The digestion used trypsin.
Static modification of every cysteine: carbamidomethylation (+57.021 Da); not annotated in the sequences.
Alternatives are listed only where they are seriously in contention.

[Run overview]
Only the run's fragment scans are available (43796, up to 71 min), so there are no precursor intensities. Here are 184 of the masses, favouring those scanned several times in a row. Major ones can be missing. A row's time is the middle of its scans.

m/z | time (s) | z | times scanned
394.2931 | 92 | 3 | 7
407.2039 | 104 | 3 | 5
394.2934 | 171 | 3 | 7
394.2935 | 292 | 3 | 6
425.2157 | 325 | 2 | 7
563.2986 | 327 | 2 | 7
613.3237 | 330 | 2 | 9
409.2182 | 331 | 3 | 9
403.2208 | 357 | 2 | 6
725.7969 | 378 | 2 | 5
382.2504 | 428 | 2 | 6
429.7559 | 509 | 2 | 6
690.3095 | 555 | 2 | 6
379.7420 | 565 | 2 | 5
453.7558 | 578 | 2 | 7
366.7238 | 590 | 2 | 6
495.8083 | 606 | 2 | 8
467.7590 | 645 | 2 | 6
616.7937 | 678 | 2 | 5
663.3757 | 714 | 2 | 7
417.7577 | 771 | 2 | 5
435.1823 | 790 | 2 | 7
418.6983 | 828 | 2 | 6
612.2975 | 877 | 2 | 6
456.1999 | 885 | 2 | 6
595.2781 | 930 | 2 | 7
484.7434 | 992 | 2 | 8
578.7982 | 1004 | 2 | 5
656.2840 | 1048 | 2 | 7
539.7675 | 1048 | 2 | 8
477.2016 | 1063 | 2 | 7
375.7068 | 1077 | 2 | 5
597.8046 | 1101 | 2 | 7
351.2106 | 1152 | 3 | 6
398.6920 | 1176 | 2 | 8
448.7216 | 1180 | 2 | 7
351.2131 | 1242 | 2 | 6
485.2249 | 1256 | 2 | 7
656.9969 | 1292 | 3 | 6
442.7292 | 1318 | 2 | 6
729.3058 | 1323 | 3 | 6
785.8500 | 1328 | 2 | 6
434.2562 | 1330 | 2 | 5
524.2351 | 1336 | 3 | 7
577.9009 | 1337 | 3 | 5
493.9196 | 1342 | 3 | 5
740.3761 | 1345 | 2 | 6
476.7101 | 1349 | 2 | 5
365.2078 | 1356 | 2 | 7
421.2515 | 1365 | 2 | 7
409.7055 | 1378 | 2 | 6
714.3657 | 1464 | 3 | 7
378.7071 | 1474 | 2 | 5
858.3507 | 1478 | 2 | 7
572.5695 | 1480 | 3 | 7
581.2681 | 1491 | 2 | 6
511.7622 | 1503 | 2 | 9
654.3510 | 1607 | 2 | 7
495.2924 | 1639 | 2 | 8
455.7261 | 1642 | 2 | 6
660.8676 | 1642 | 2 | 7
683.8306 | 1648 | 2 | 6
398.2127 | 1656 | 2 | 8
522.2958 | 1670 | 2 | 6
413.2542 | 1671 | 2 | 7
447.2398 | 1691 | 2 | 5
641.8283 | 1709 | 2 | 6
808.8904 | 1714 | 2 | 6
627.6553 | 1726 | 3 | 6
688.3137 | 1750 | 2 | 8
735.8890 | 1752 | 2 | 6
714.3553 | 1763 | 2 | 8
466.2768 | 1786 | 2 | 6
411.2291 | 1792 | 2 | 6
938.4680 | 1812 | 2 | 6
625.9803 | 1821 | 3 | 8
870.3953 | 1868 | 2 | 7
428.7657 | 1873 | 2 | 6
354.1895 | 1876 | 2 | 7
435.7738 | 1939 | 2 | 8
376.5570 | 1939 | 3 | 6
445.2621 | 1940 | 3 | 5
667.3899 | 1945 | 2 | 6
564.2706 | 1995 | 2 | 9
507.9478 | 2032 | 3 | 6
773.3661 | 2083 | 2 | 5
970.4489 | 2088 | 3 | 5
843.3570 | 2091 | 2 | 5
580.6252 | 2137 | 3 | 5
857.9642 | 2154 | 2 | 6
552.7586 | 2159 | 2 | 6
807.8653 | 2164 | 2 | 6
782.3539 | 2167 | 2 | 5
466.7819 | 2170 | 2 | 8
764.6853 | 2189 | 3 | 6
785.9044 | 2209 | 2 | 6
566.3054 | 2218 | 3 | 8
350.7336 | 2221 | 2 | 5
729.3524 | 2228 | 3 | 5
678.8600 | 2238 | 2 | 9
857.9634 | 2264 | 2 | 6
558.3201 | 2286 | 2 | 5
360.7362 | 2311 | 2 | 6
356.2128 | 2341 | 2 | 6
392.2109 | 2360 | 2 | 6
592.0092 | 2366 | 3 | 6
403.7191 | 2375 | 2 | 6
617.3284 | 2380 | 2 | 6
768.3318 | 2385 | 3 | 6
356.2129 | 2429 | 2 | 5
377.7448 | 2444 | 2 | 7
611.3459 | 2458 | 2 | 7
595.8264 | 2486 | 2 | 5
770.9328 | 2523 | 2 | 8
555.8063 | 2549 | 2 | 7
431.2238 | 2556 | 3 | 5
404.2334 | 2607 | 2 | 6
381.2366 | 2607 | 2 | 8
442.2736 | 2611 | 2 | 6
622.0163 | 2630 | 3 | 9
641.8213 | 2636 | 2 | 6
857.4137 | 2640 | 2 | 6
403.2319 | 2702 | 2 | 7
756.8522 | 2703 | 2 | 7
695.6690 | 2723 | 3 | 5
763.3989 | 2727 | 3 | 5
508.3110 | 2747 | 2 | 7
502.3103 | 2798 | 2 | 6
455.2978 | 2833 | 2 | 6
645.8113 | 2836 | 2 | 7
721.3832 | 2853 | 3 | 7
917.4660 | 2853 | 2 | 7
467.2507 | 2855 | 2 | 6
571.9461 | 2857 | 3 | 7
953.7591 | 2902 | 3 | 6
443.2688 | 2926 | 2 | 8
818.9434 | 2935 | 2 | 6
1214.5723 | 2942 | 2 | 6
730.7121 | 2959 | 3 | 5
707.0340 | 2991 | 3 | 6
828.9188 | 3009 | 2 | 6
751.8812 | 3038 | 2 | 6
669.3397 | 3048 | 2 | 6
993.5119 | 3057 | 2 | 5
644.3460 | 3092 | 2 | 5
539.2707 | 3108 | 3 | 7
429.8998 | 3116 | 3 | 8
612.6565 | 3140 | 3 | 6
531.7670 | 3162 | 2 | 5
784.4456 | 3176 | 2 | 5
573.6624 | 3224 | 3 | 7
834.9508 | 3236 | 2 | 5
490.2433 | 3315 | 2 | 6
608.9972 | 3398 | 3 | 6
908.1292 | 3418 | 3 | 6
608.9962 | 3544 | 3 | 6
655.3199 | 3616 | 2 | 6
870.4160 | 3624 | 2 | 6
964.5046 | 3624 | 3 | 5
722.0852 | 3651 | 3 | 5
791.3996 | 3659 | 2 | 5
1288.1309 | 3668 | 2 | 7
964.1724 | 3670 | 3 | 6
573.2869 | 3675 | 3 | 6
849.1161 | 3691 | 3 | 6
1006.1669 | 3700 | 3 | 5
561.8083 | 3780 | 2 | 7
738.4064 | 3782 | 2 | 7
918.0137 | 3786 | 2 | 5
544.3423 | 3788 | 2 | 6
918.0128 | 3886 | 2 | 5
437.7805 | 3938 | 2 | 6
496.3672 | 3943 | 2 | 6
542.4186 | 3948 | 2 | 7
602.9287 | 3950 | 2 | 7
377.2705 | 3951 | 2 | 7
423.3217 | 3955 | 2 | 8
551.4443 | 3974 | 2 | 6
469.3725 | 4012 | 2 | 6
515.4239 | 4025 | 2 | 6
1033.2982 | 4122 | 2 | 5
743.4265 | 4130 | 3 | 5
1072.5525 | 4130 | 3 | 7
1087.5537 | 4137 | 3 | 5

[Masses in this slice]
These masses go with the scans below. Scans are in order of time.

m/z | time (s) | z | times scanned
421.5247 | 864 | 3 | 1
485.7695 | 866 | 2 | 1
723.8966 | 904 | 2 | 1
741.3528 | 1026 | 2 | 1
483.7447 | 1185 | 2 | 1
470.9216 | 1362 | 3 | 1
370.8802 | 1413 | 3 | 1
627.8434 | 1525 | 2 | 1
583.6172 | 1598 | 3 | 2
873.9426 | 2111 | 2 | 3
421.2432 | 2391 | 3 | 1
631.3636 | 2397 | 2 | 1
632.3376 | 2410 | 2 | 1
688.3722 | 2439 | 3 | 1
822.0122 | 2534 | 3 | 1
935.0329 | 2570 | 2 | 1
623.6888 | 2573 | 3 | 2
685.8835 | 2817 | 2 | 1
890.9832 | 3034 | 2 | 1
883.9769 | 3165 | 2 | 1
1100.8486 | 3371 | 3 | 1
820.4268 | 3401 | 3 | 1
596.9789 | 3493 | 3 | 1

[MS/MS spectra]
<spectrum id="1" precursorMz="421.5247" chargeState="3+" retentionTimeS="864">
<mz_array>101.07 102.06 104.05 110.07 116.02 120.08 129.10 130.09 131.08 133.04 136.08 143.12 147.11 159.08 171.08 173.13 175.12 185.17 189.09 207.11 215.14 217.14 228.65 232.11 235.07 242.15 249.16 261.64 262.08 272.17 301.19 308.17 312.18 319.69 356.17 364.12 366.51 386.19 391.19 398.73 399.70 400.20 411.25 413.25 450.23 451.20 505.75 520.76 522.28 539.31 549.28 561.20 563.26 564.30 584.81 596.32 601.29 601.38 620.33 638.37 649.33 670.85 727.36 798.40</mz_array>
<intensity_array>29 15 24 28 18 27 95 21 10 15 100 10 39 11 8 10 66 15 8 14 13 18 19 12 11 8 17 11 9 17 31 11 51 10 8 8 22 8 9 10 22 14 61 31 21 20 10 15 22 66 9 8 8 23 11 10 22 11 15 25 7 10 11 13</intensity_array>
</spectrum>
Best hit: M[+15.9949]SETCVQVHR 0.99
Explained peaks: y1 175.12 | y2 312.18 | y3 411.25 | y4 539.31 | y5 638.37 | y5^2+ 319.69 | y6 798.40 | y6^2+ 399.70 | y7^2+ 450.23 | b2 235.07 | b3 364.12 | y4-17 522.28 | y4-17^2+ 261.64 | y6-17^2+ 391.19 | y8-18^2+ 505.75 | b2-64 171.08 | b5-64 561.20 | Imm-Q 101.07 | Imm-E 102.06 | Imm-M 104.05 | Imm-H 110.07 | Imm-C(cam) 133.04

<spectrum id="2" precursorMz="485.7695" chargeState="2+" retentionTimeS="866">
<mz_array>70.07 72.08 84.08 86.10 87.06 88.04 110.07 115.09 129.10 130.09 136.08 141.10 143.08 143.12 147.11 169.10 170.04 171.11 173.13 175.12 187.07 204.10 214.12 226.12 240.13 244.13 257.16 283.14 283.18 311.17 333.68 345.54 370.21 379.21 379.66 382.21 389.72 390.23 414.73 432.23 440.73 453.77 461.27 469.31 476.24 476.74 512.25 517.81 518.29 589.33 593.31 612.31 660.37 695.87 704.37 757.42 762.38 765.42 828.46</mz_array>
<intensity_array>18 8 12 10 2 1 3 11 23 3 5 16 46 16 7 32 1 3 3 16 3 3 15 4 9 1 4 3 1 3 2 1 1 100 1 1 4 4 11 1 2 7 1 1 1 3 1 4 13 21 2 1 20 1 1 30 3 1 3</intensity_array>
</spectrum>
Best hit: AAAPAAGAGSVK 0.99
Explained peaks: y1 147.11 | y5 461.27 | y6 518.29 | y7 589.33 | y8 660.37 | y9 757.42 | y9^2+ 379.21 | y10 828.46 | y10^2+ 414.73 | b2 143.08 | b3 214.12 | b4 311.17 | b5 382.21 | y1-18 129.10 | y1-17 130.09 | y9-18^2+ 370.21 | a2 115.09 | a4 283.18 | int. AP-28 141.10 | int. AP 169.10 | int. GSV-18 226.12 | int. AAP 240.13 | int. GSV 244.13 | Imm-P 70.07 | Imm-V 72.08 | Imm-K-17 84.08

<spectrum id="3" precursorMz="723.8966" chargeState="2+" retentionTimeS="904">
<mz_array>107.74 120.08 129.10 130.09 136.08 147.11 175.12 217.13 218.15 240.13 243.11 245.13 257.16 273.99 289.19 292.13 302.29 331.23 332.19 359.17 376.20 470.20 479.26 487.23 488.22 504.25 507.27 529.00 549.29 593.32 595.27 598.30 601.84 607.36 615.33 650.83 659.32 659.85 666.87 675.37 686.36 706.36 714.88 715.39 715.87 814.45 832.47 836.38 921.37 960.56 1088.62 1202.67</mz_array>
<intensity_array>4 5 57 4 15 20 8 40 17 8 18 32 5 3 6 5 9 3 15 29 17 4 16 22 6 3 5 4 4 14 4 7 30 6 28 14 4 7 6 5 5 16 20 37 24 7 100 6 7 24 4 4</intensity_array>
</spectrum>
Best hit: PFNQKPQKFNAK 0.99
Explained peaks: y1 147.11 | y2 218.15 | y3 332.19 | y4 479.26 | y5 607.36 | y7 832.47 | y8 960.56 | y9 1088.62 | y10^2+ 601.84 | y11^2+ 675.37 | b2 245.13 | b3 359.17 | b4 487.23 | b5 615.33 | y1-18 129.10 | y1-17 130.09 | y10-17^2+ 593.32 | b4-17 470.20 | b5-17 598.30 | a2 217.13 | precursor-17^2+ 715.39 | int. NQ 243.11 | int. QK 257.16 | int. PQKFNA 686.36 | Imm-F 120.08

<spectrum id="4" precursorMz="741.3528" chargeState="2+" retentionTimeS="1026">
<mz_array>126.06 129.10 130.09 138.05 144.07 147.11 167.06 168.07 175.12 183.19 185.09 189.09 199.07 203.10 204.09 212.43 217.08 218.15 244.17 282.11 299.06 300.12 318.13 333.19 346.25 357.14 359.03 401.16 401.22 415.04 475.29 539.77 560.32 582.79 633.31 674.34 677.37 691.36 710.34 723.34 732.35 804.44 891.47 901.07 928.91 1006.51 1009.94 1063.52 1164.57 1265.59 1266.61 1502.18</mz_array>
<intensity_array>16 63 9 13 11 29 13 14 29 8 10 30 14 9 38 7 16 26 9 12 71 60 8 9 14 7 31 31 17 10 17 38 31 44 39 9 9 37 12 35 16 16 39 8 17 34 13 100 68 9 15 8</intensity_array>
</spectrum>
Best hit: DTTTGDSLTDEKAK 0.99
Explained peaks: y1 147.11 | y2 218.15 | y3 346.25 | y4 475.29 | y6 691.36 | y7 804.44 | y8 891.47 | y9 1006.51 | y10 1063.52 | y11 1164.57 | y11^2+ 582.79 | y12^2+ 633.31 | b2 217.08 | b3 318.13 | y1-18 129.10 | y1-17 130.09 | y6-17 674.34 | b2-18 199.07 | b3-18 300.12 | b4-18 401.16 | a2 189.09 | precursor-18^2+ 732.35 | int. TT-18 185.09 | int. TT 203.10

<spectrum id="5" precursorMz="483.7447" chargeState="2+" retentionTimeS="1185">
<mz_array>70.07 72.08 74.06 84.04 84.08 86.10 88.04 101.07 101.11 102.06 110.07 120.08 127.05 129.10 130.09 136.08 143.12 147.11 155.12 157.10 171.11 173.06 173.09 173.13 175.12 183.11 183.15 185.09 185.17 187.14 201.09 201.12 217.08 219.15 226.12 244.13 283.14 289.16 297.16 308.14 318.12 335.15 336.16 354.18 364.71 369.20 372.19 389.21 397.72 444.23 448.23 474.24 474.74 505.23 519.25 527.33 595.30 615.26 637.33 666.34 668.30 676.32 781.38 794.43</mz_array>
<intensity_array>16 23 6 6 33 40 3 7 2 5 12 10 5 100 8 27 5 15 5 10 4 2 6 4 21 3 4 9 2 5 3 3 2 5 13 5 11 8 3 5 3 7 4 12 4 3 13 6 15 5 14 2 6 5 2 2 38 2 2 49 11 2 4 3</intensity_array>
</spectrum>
Best hit: GDKAFLCR 0.99
Explained peaks: y1 175.12 | y2 335.15 | y3 448.23 | y4 595.30 | y5 666.34 | y6 794.43 | y6^2+ 397.72 | b2 173.06 | b4 372.19 | b5 519.25 | y2-17 318.12 | y6-17^2+ 389.21 | b3-18 283.14 | b4-18 354.18 | precursor-18^2+ 474.74 | Imm-K-17 84.08 | Imm-L/I 86.10 | Imm-D 88.04 | Imm-K 101.11 | Imm-F 120.08

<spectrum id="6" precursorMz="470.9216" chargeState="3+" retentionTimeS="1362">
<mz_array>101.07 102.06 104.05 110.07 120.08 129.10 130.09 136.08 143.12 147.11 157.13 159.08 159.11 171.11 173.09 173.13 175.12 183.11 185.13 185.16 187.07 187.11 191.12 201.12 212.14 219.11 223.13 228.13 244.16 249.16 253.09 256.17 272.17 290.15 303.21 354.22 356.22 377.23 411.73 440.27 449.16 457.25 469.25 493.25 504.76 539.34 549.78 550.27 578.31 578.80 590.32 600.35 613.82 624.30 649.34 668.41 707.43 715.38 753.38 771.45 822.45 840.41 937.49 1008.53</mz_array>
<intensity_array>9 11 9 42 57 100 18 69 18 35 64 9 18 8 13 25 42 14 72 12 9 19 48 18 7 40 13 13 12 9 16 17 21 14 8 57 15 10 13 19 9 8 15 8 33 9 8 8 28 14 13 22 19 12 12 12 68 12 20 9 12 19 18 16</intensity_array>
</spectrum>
Best hit: LAAFADDPAVHKR 0.99
Explained peaks: y1 175.12 | y2 303.21 | y3 440.27 | y4 539.34 | y6 707.43 | y6^2+ 354.22 | y7 822.45 | y7^2+ 411.73 | y8 937.49 | y8^2+ 469.25 | y9 1008.53 | y9^2+ 504.76 | y11^2+ 613.82 | y12^2+ 649.34 | b2 185.13 | b3 256.17 | a2 157.13 | int. AV-28 143.12 | int. AD-28 159.08 | int. AV 171.11 | int. AD 187.07 | int. AF-28 191.12 | int. AF 219.11 | int. AAF 290.15 | int. FADD 449.16 | Imm-H 110.07 | Imm-F 120.08

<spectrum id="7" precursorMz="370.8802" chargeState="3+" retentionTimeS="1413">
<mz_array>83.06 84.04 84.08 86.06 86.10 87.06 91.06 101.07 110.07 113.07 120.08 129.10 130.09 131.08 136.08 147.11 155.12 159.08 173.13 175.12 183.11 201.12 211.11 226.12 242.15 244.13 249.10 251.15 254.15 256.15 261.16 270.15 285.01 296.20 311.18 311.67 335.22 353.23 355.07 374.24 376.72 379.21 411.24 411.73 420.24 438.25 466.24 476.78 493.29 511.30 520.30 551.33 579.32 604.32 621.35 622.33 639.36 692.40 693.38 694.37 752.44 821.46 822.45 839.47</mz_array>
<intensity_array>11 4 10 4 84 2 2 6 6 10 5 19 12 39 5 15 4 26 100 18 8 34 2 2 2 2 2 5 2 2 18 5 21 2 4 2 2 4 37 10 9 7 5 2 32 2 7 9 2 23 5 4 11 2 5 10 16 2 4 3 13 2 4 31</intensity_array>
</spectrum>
Best hit: ASLSLQHINK 0.99
Explained peaks: y1 147.11 | y2 261.16 | y2^2+ 131.08 | y3 374.24 | y4 511.30 | y4^2+ 256.15 | y5 639.36 | y6 752.44 | y6^2+ 376.72 | y7 839.47 | y7^2+ 420.24 | y8^2+ 476.78 | y9^2+ 520.30 | b2 159.08 | y1-18 129.10 | y1-17 130.09 | y2-17 244.13 | y4-18 493.29 | y5-17 622.33 | y5-17^2+ 311.67 | y7-18 821.46 | y7-17 822.45 | y7-18^2+ 411.24 | y7-17^2+ 411.73 | b3-18 254.15 | int. SL-28 173.13 | int. SL-18 183.11 | int. SL 201.12 | int. LQ 242.15 | int. HI 251.15 | int. LQH 379.21 | int. SLQH 466.24 | Imm-Q-17 84.04 | Imm-K-17 84.08 | Imm-L/I 86.10 | Imm-N 87.06 | Imm-Q 101.07 | Imm-H 110.07

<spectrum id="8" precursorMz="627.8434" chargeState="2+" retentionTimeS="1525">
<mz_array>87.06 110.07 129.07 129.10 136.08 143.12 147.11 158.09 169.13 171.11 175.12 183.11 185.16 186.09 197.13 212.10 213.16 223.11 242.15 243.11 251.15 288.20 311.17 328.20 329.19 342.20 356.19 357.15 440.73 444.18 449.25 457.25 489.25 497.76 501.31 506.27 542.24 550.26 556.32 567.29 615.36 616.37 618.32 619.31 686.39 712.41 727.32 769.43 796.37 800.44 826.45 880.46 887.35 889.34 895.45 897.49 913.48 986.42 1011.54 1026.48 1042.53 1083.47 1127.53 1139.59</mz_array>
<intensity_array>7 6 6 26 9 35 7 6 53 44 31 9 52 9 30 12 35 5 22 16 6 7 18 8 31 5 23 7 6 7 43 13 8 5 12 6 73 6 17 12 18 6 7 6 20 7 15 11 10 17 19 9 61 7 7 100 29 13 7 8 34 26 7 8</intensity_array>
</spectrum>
Best hit: not identified
Several fragments fit a peptide of similar m/z: IGANPNANGGVIR, charge 2, m/z 626.84; its peaks: b2 171.11 | y1 175.12 | b3 242.15 | y2 288.20 | b4 356.19 | y5 501.31 | b6 567.29 | y6 615.36 | y7 686.39 | y8 800.44 | y9 897.49 | y10 1011.54 | y12 1139.59

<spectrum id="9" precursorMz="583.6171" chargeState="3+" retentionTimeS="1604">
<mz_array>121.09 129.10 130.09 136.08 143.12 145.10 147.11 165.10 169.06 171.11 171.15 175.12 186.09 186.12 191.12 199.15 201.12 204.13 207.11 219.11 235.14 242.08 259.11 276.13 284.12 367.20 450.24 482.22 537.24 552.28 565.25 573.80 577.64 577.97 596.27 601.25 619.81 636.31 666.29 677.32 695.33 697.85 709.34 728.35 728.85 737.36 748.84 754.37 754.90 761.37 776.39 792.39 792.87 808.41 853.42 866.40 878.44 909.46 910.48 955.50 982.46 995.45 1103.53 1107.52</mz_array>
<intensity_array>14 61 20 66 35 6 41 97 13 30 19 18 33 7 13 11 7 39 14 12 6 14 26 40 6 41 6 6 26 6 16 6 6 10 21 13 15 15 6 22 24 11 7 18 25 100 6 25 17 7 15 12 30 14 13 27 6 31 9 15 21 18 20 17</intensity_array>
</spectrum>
Best hit: FQGGANAGHTIVNDYGK 0.99
Explained peaks: y1 147.11 | y2 204.13 | y3 367.20 | y4 482.22 | y5 596.27 | y6 695.33 | y7 808.41 | y8 909.46 | y10 1103.53 | y10^2+ 552.28 | y15^2+ 737.36 | b2 276.13 | y1-18 129.10 | y1-17 130.09 | y2-18 186.12 | y6-18 677.32 | y12-17^2+ 636.31 | y15-18^2+ 728.35 | y15-17^2+ 728.85 | y16-18^2+ 792.39 | b2-17 259.11 | b16-18^2+ 792.87 | int. QG 186.09 | Imm-Y 136.08

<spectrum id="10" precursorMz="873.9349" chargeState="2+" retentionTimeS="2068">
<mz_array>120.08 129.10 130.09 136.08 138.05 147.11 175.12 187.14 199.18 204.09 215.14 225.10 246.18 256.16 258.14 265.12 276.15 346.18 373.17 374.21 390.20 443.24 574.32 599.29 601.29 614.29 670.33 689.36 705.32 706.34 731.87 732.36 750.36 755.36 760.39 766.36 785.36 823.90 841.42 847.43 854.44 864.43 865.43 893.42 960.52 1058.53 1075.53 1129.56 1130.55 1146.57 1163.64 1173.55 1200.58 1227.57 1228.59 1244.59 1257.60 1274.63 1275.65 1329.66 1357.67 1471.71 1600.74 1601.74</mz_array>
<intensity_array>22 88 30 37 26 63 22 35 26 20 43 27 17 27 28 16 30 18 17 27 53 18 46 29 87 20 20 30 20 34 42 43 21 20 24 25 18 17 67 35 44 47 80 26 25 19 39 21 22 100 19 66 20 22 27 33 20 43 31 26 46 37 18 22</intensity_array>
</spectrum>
Best hit: VRESEPGVGFDALNEK 0.99
Explained peaks: y1 147.11 | y2 276.15 | y3 390.20 | y5 574.32 | y6 689.36 | y8 893.42 | y11 1146.57 | b5 601.29 | b7 755.36 | b8 854.44 | b10 1058.53 | b11 1173.55 | b12 1244.59 | b13 1357.67 | b14 1471.71 | b15 1600.74 | y1-18 129.10 | y1-17 130.09 | y2-18 258.14 | y3-17 373.17 | y11-17 1129.56 | y12-18 1257.60 | b12-17 1227.57 | b12-17^2+ 614.29 | b13-18^2+ 670.33 | precursor-17^2+ 865.43 | Imm-F 120.08 | b15 iso1 1601.74

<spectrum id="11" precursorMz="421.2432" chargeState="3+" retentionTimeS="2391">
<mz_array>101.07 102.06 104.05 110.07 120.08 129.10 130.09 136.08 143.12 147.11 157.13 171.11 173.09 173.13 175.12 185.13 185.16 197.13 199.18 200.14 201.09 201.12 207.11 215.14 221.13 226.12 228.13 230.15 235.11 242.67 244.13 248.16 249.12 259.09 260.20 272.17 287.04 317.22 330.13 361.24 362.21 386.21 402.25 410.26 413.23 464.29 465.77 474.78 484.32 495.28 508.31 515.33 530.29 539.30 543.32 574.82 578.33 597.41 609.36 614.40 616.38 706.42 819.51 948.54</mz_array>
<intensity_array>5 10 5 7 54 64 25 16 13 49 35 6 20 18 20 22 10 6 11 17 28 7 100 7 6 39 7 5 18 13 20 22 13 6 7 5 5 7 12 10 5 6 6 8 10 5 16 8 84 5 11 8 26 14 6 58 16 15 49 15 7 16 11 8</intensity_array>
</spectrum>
Best hit: LAEELKNFGIK 0.99
Explained peaks: y1 147.11 | y2 260.20 | y3 317.22 | y4 464.29 | y5 578.33 | y6 706.42 | y7 819.51 | y7^2+ 410.26 | y8 948.54 | y8^2+ 474.78 | y9^2+ 539.30 | y10^2+ 574.82 | b2 185.13 | y1-18 129.10 | y1-17 130.09 | y8-18^2+ 465.77 | y9-18^2+ 530.29 | a2 157.13 | int. AEE 330.13 | Imm-E 102.06 | Imm-F 120.08

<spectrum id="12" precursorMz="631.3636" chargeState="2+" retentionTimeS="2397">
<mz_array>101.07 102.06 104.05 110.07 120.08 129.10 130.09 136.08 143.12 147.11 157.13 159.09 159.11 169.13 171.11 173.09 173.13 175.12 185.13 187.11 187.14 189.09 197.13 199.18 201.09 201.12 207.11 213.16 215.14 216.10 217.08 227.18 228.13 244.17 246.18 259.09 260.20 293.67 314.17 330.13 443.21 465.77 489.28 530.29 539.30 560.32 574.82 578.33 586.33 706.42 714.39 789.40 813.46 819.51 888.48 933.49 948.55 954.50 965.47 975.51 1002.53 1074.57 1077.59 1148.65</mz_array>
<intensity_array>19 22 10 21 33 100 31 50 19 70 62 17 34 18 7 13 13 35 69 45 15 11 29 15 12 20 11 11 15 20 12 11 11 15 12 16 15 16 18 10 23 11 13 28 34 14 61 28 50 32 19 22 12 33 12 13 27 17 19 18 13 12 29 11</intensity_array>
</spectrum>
Same neutral mass as scan 11, at another charge and at about the same time. The peaks in common include scan 11's y1, y2, y5, y6, y7, y8, y9^2+ and y10^2+.
Best hit: LAEELKNFGIK 0.99
Explained peaks: y1 147.11 | y2 260.20 | y5 578.33 | y6 706.42 | y7 819.51 | y8 948.55 | y9 1077.59 | y9^2+ 539.30 | y10 1148.65 | y10^2+ 574.82 | b2 185.13 | b3 314.17 | b4 443.21 | b9 1002.53 | y1-18 129.10 | y1-17 130.09 | y8-18^2+ 465.77 | y9-18^2+ 530.29 | a2 157.13 | int. GI-28 143.12 | int. GI 171.11 | int. AE-28 173.09 | int. AE 201.09 | int. EE 259.09 | int. AEE 330.13 | Imm-E 102.06 | Imm-F 120.08

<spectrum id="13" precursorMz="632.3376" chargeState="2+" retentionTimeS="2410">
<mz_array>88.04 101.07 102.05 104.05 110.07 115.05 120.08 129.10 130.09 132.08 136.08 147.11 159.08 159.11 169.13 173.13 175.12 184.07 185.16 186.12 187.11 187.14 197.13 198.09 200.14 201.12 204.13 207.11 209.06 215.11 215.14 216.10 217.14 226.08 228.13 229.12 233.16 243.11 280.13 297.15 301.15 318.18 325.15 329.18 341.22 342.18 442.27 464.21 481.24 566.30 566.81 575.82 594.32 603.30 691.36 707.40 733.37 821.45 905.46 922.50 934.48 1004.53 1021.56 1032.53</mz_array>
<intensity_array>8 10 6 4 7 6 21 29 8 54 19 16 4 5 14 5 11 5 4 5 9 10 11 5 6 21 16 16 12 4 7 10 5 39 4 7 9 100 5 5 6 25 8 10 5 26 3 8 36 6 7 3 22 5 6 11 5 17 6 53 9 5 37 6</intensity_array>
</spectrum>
Best hit: NQVTNLLYNGK 0.99
Explained peaks: y1 147.11 | y2 204.13 | y3 318.18 | y4 481.24 | y5 594.32 | y6 707.40 | y7 821.45 | y8 922.50 | y9 1021.56 | b2 243.11 | b3 342.18 | y1-18 129.10 | y1-17 130.09 | y2-18 186.12 | y2-17 187.11 | y3-17 301.15 | y4-17 464.21 | y8-17 905.46 | y9-17 1004.53 | y10-17^2+ 566.81 | b2-17 226.08 | b3-17 325.15 | a2 215.11 | int. VT-28 173.13 | int. TN-18 198.09 | int. QV-28 200.14 | int. VT 201.12 | int. TN 216.10 | int. QV 228.13 | int. QVT 329.18 | int. NLL 341.22 | int. TNLL 442.27 | Imm-Q 101.07 | Imm-Y 136.08

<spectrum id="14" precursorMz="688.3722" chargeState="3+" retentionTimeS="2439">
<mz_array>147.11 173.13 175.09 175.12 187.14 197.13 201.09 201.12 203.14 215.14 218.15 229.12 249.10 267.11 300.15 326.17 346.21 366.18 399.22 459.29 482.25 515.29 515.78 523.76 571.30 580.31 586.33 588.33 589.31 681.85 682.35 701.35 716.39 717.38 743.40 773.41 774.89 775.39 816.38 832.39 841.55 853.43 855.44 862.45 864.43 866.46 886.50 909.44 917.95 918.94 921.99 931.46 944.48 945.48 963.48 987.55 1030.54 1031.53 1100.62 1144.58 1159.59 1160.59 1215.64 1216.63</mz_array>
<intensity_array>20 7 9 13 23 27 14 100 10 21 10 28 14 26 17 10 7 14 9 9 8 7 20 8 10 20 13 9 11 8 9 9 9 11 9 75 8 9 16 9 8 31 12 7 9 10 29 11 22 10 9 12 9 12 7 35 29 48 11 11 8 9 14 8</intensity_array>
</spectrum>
Best hit: unidentified

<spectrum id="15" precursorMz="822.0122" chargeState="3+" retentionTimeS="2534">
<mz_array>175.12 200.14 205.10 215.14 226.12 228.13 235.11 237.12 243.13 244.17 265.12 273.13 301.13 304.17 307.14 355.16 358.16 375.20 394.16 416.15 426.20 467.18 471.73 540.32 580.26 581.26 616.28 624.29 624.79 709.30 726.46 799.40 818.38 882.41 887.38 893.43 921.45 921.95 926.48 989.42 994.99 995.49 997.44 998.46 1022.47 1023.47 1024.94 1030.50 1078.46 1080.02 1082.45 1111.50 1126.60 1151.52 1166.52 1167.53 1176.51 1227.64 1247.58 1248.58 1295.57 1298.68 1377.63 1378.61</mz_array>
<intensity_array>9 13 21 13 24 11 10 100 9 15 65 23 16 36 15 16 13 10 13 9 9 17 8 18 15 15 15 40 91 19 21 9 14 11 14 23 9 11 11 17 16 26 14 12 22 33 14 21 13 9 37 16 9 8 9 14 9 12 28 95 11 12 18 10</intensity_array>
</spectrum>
Best hit: NWDAGFGLSGASSNPCSETYHGK with a sodium ion in place of a proton (+21.982 Da) (unlocalised) 0.40
Explained peaks: y17^2+ 887.38 | y19^2+ 989.42 | y20^2+ 1024.94 | y21^2+ 1082.45 | b2 301.13 | b3 416.15 | a2 273.13

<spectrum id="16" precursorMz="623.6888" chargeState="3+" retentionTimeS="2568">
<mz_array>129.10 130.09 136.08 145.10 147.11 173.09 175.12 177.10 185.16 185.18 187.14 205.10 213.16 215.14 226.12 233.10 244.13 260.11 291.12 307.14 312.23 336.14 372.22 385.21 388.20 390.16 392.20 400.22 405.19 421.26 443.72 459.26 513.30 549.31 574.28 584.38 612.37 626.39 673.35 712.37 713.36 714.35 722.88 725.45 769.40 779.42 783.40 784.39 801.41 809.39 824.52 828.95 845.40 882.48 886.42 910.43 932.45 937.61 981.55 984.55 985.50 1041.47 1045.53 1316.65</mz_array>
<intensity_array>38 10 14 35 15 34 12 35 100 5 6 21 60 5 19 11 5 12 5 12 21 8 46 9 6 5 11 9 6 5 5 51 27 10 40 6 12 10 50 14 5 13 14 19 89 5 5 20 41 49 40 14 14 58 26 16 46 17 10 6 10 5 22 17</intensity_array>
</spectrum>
Best hit: IVVLKDGVIMQVDSPQK 0.99
Explained peaks: y1 147.11 | y3 372.22 | y4 459.26 | y5 574.28 | y6 673.35 | y7 801.41 | y8 932.45 | y9 1045.53 | y12 1316.65 | y13^2+ 722.88 | y14^2+ 779.42 | y15^2+ 828.95 | b2 213.16 | b3 312.23 | b7 725.45 | b8 824.52 | b9 937.61 | y1-18 129.10 | y1-17 130.09 | y7-18 783.40 | y7-17 784.39 | y7-18^2+ 392.20 | a2 185.16 | int. PQ 226.12 | int. KD 244.13 | int. MQ 260.11 | int. DGVI 385.21 | int. KDGV 400.22

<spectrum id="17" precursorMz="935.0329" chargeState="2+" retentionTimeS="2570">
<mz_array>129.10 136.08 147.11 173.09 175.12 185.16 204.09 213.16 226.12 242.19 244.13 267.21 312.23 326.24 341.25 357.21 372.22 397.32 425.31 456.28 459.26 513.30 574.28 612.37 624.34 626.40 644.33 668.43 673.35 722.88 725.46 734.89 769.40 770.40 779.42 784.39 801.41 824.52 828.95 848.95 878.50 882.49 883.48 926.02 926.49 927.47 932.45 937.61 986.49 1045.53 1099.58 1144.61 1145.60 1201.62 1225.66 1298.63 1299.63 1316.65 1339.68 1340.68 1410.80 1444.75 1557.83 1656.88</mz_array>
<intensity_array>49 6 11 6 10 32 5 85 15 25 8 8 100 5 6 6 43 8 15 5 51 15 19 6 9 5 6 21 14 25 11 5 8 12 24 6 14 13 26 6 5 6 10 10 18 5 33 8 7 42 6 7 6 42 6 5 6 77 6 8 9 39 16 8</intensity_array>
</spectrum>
Same neutral mass as scan 16, in a different charge state and at about the same time. Shared peaks include that scan's y6, y7, y8, y9, y12, y13^2+, y14^2+ and y15^2+.
Best hit: IVVLKDGVIMQVDSPQK 0.99
Explained peaks: y1 147.11 | y3 372.22 | y4 459.26 | y5 574.28 | y6 673.35 | y7 801.41 | y8 932.45 | y9 1045.53 | y10 1144.61 | y11 1201.62 | y12 1316.65 | y13 1444.75 | y13^2+ 722.88 | y14 1557.83 | y14^2+ 779.42 | y15^2+ 828.95 | b2 213.16 | b3 312.23 | b4 425.31 | b6 668.43 | b7 725.46 | b8 824.52 | b9 937.61 | b13 1410.80 | y1-18 129.10 | y7-17 784.39 | y12-18 1298.63 | y12-17 1299.63 | a2 185.16 | a4 397.32 | precursor-18^2+ 926.02 | int. PQ 226.12 | int. LK 242.19 | int. KD 244.13 | int. VLK 341.25 | int. LKD 357.21 | int. VLKD 456.28

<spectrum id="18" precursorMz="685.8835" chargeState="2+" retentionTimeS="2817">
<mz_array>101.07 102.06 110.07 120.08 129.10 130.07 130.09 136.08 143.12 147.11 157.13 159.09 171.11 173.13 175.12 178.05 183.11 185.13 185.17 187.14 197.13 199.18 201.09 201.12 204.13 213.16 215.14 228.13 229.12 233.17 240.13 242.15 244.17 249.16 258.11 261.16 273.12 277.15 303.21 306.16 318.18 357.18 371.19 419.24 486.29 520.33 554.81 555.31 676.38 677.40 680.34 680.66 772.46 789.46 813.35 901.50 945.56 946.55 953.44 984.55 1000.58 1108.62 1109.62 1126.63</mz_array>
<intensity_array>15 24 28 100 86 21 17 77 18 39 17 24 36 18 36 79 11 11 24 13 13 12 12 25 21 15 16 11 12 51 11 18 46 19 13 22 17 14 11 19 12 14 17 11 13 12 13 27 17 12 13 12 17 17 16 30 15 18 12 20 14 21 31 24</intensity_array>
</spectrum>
Best hit: IGAEVEAGDILVGK 0.99
Explained peaks: y1 147.11 | y2 204.13 | y3 303.21 | y8 772.46 | y9 901.50 | y10 1000.58 | b2 171.11 | b3 242.15 | b4 371.19 | y1-18 129.10 | y1-17 130.09 | a2 143.12 | Imm-E 102.06
Further peaks fit a co-eluting peptide: FIYGVLEKPFR, charge 2, m/z 684.89; its peaks: y1 175.12 | b2 261.16 | y3 419.24 | y5 676.38 | y6 789.46 | y9 1108.62

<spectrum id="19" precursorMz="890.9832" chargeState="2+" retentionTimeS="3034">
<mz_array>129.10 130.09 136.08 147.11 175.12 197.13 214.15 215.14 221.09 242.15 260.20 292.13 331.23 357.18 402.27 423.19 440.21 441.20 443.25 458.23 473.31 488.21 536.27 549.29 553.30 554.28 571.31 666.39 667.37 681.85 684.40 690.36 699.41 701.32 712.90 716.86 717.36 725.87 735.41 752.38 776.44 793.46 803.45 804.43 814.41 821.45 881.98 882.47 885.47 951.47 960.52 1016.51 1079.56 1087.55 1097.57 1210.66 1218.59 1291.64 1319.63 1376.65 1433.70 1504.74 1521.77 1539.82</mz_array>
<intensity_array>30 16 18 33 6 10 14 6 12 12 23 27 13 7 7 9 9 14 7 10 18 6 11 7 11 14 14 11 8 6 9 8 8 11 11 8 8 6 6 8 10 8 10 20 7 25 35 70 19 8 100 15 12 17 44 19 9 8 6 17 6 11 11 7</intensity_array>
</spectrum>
Best hit: no confident match

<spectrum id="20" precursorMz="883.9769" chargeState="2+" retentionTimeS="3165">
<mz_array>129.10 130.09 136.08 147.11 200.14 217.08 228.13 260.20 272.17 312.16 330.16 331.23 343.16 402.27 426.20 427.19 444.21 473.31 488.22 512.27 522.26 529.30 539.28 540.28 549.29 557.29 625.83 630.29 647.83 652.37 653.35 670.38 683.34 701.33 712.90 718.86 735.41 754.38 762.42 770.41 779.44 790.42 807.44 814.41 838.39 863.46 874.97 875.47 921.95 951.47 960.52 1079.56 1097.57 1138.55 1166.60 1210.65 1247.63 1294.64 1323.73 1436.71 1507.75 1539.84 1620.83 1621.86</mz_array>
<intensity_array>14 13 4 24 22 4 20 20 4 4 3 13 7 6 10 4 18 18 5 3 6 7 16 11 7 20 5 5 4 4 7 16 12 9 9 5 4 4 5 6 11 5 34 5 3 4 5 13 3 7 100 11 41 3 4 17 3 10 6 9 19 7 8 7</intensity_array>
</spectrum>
Best hit: NLDTLLHPQFDAAALK 0.99
Explained peaks: y1 147.11 | y2 260.20 | y3 331.23 | y4 402.27 | y5 473.31 | y7 735.41 | y8 863.46 | y9 960.52 | y10 1097.57 | y10^2+ 549.29 | y11 1210.65 | y12 1323.73 | y13^2+ 712.90 | y14^2+ 770.41 | b2 228.13 | b3 343.16 | b4 444.21 | b5 557.29 | b6 670.38 | b7 807.44 | b11 1294.64 | b11^2+ 647.83 | b12^2+ 683.34 | b13 1436.71 | b13^2+ 718.86 | b14 1507.75 | b14^2+ 754.38 | b15 1620.83 | y1-18 129.10 | y1-17 130.09 | y10-18 1079.56 | b4-18 426.20 | b5-18 539.28 | b6-18 652.37 | b6-17 653.35 | a2 200.14 | a5 529.30 | a7 779.44 | precursor-18^2+ 874.97 | precursor-17^2+ 875.47 | int. DT 217.08 | int. LDT-18 312.16 | int. LDT 330.16 | int. PQFD 488.22 | int. PQFDAA 630.29

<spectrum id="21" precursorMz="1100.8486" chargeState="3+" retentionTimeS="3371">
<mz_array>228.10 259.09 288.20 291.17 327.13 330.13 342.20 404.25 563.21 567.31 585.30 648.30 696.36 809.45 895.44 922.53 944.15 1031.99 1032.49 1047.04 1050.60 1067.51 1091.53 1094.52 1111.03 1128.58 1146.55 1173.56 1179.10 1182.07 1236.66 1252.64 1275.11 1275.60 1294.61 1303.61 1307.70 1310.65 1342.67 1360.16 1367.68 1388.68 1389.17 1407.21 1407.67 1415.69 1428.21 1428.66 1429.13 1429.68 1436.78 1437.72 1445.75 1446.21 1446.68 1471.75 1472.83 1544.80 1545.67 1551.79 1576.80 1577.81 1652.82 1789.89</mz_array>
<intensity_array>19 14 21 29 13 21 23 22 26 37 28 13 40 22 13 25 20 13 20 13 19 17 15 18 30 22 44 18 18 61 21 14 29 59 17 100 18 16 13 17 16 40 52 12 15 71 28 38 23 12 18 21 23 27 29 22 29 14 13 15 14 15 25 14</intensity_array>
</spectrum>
Best hit: ASSYNGLGWAASASGEHTDEAWQLIEYLGSK as its M+2 isotope 0.65 or ASSYN[+0.9840]GLGWAASASGEHTDEAWQLIEYLGSK as its M+1 isotope 0.30
The extra dalton could be deamidation or an isotope peak.
Explained peaks, taking the likeliest candidate: y3 291.17 | y4 404.25 | y5 567.31 | y6 696.36 | y7 809.45 | y8 922.53 | y9 1050.60 | y10 1236.66 | y11 1307.70 | y13 1551.79 | y14 1652.82 | y15 1789.89 | y15^2+ 895.44 | y18^2+ 1031.99 | y19^2+ 1067.51 | y20^2+ 1111.03 | y21^2+ 1146.55 | y22^2+ 1182.07 | y23^2+ 1275.11 | y24^2+ 1303.61 | y25^2+ 1360.16 | y26^2+ 1388.68 | y22-17^2+ 1173.56 | y24-18^2+ 1294.61 | b3-18 228.10 | b6-17 563.21 | precursor-17^3+ 1094.52 | y18^2+ iso1 1032.49 | y23^2+ iso1 1275.60

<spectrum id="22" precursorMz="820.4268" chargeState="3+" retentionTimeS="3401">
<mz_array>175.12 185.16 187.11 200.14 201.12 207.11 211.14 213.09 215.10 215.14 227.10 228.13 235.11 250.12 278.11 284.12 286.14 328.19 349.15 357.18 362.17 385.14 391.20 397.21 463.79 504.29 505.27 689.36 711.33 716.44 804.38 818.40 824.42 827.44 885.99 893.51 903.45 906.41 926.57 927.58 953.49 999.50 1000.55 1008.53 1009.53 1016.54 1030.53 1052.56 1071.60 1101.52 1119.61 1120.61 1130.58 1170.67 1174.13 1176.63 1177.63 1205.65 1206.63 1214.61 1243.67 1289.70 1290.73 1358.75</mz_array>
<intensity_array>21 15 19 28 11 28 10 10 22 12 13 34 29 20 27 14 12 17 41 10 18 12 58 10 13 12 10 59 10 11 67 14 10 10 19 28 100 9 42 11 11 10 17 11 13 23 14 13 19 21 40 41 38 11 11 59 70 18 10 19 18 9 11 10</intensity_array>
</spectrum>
Best hit: NYLIGEQPDAIINIVDGTNIER as its M+2 isotope 0.99
Explained peaks: y1 175.12 | y6 689.36 | y7 804.38 | y8 903.45 | y9 1016.54 | y10 1130.58 | y11 1243.67 | b2 278.11 | b3 391.20 | b4 504.29 | b7 818.40 | b10 1101.52 | b11 1214.61 | a2 250.12 | int. PDA 284.12 | int. IVD 328.19 | int. NIE 357.18 | int. PDAI 397.21

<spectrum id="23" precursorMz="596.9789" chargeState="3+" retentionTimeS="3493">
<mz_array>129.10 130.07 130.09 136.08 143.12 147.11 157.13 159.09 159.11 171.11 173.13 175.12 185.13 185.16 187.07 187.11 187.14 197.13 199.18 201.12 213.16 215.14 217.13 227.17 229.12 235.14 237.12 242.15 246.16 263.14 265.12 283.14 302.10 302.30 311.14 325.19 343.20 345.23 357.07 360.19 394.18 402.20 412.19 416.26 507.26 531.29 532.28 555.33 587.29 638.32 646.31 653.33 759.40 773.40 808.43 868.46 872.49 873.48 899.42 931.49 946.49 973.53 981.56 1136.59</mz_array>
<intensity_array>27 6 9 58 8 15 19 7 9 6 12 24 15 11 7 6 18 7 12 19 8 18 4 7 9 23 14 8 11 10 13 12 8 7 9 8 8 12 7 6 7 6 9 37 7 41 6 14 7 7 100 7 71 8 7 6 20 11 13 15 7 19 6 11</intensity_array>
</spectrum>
Best hit: AGITYFYTLIDDAVAR 0.99
Explained peaks: y1 175.12 | y2 246.16 | y3 345.23 | y4 416.26 | y5 531.29 | y6 646.31 | y7 759.40 | y8 872.49 | y9 973.53 | y10 1136.59 | b3 242.15 | b4 343.20 | b6 653.33 | b4-18 325.19 | b8-18 899.42 | int. GI-28 143.12 | int. GI 171.11 | int. DA 187.07 | int. IT-28 187.14 | int. IT-18 197.13 | int. LI-28 199.18 | int. ID-28 201.12 | int. IT 215.14 | int. LI 227.17 | int. ID 229.12 | int. TY-28 237.12 | int. TY 265.12 | int. YF-28 283.14 | int. DDA 302.10 | int. YF 311.14 | int. TYF-18 394.18 | int. TYF 412.19 | Imm-Y 136.08

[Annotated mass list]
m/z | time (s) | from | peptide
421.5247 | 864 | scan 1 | M[+15.9949]SETCVQVHR
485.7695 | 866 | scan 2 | AAAPAAGAGSVK
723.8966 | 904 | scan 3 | PFNQKPQKFNAK
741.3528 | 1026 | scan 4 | DTTTGDSLTDEKAK
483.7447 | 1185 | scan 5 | GDKAFLCR
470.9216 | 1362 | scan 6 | LAAFADDPAVHKR
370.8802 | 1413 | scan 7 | ASLSLQHINK
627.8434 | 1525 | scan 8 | unassigned
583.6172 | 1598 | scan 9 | FQGGANAGHTIVNDYGK
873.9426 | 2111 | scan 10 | VRESEPGVGFDALNEK
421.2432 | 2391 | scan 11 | LAEELKNFGIK
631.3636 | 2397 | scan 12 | LAEELKNFGIK
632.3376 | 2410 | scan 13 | NQVTNLLYNGK
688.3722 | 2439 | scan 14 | unassigned
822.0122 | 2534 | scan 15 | NWDAGFGLSGASSNPCSETYHGK + a sodium ion in place of a proton (+21.982 Da) (site open) (only a guess)
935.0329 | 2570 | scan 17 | IVVLKDGVIMQVDSPQK
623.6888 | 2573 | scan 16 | IVVLKDGVIMQVDSPQK
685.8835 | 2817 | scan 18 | IGAEVEAGDILVGK
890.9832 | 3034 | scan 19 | unassigned
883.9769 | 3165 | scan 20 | NLDTLLHPQFDAAALK
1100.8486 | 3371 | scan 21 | ASSYNGLGWAASASGEHTDEAWQLIEYLGSK as its M+2 isotope (uncertain)
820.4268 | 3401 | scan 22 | NYLIGEQPDAIINIVDGTNIER as its M+2 isotope
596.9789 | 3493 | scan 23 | AGITYFYTLIDDAVAR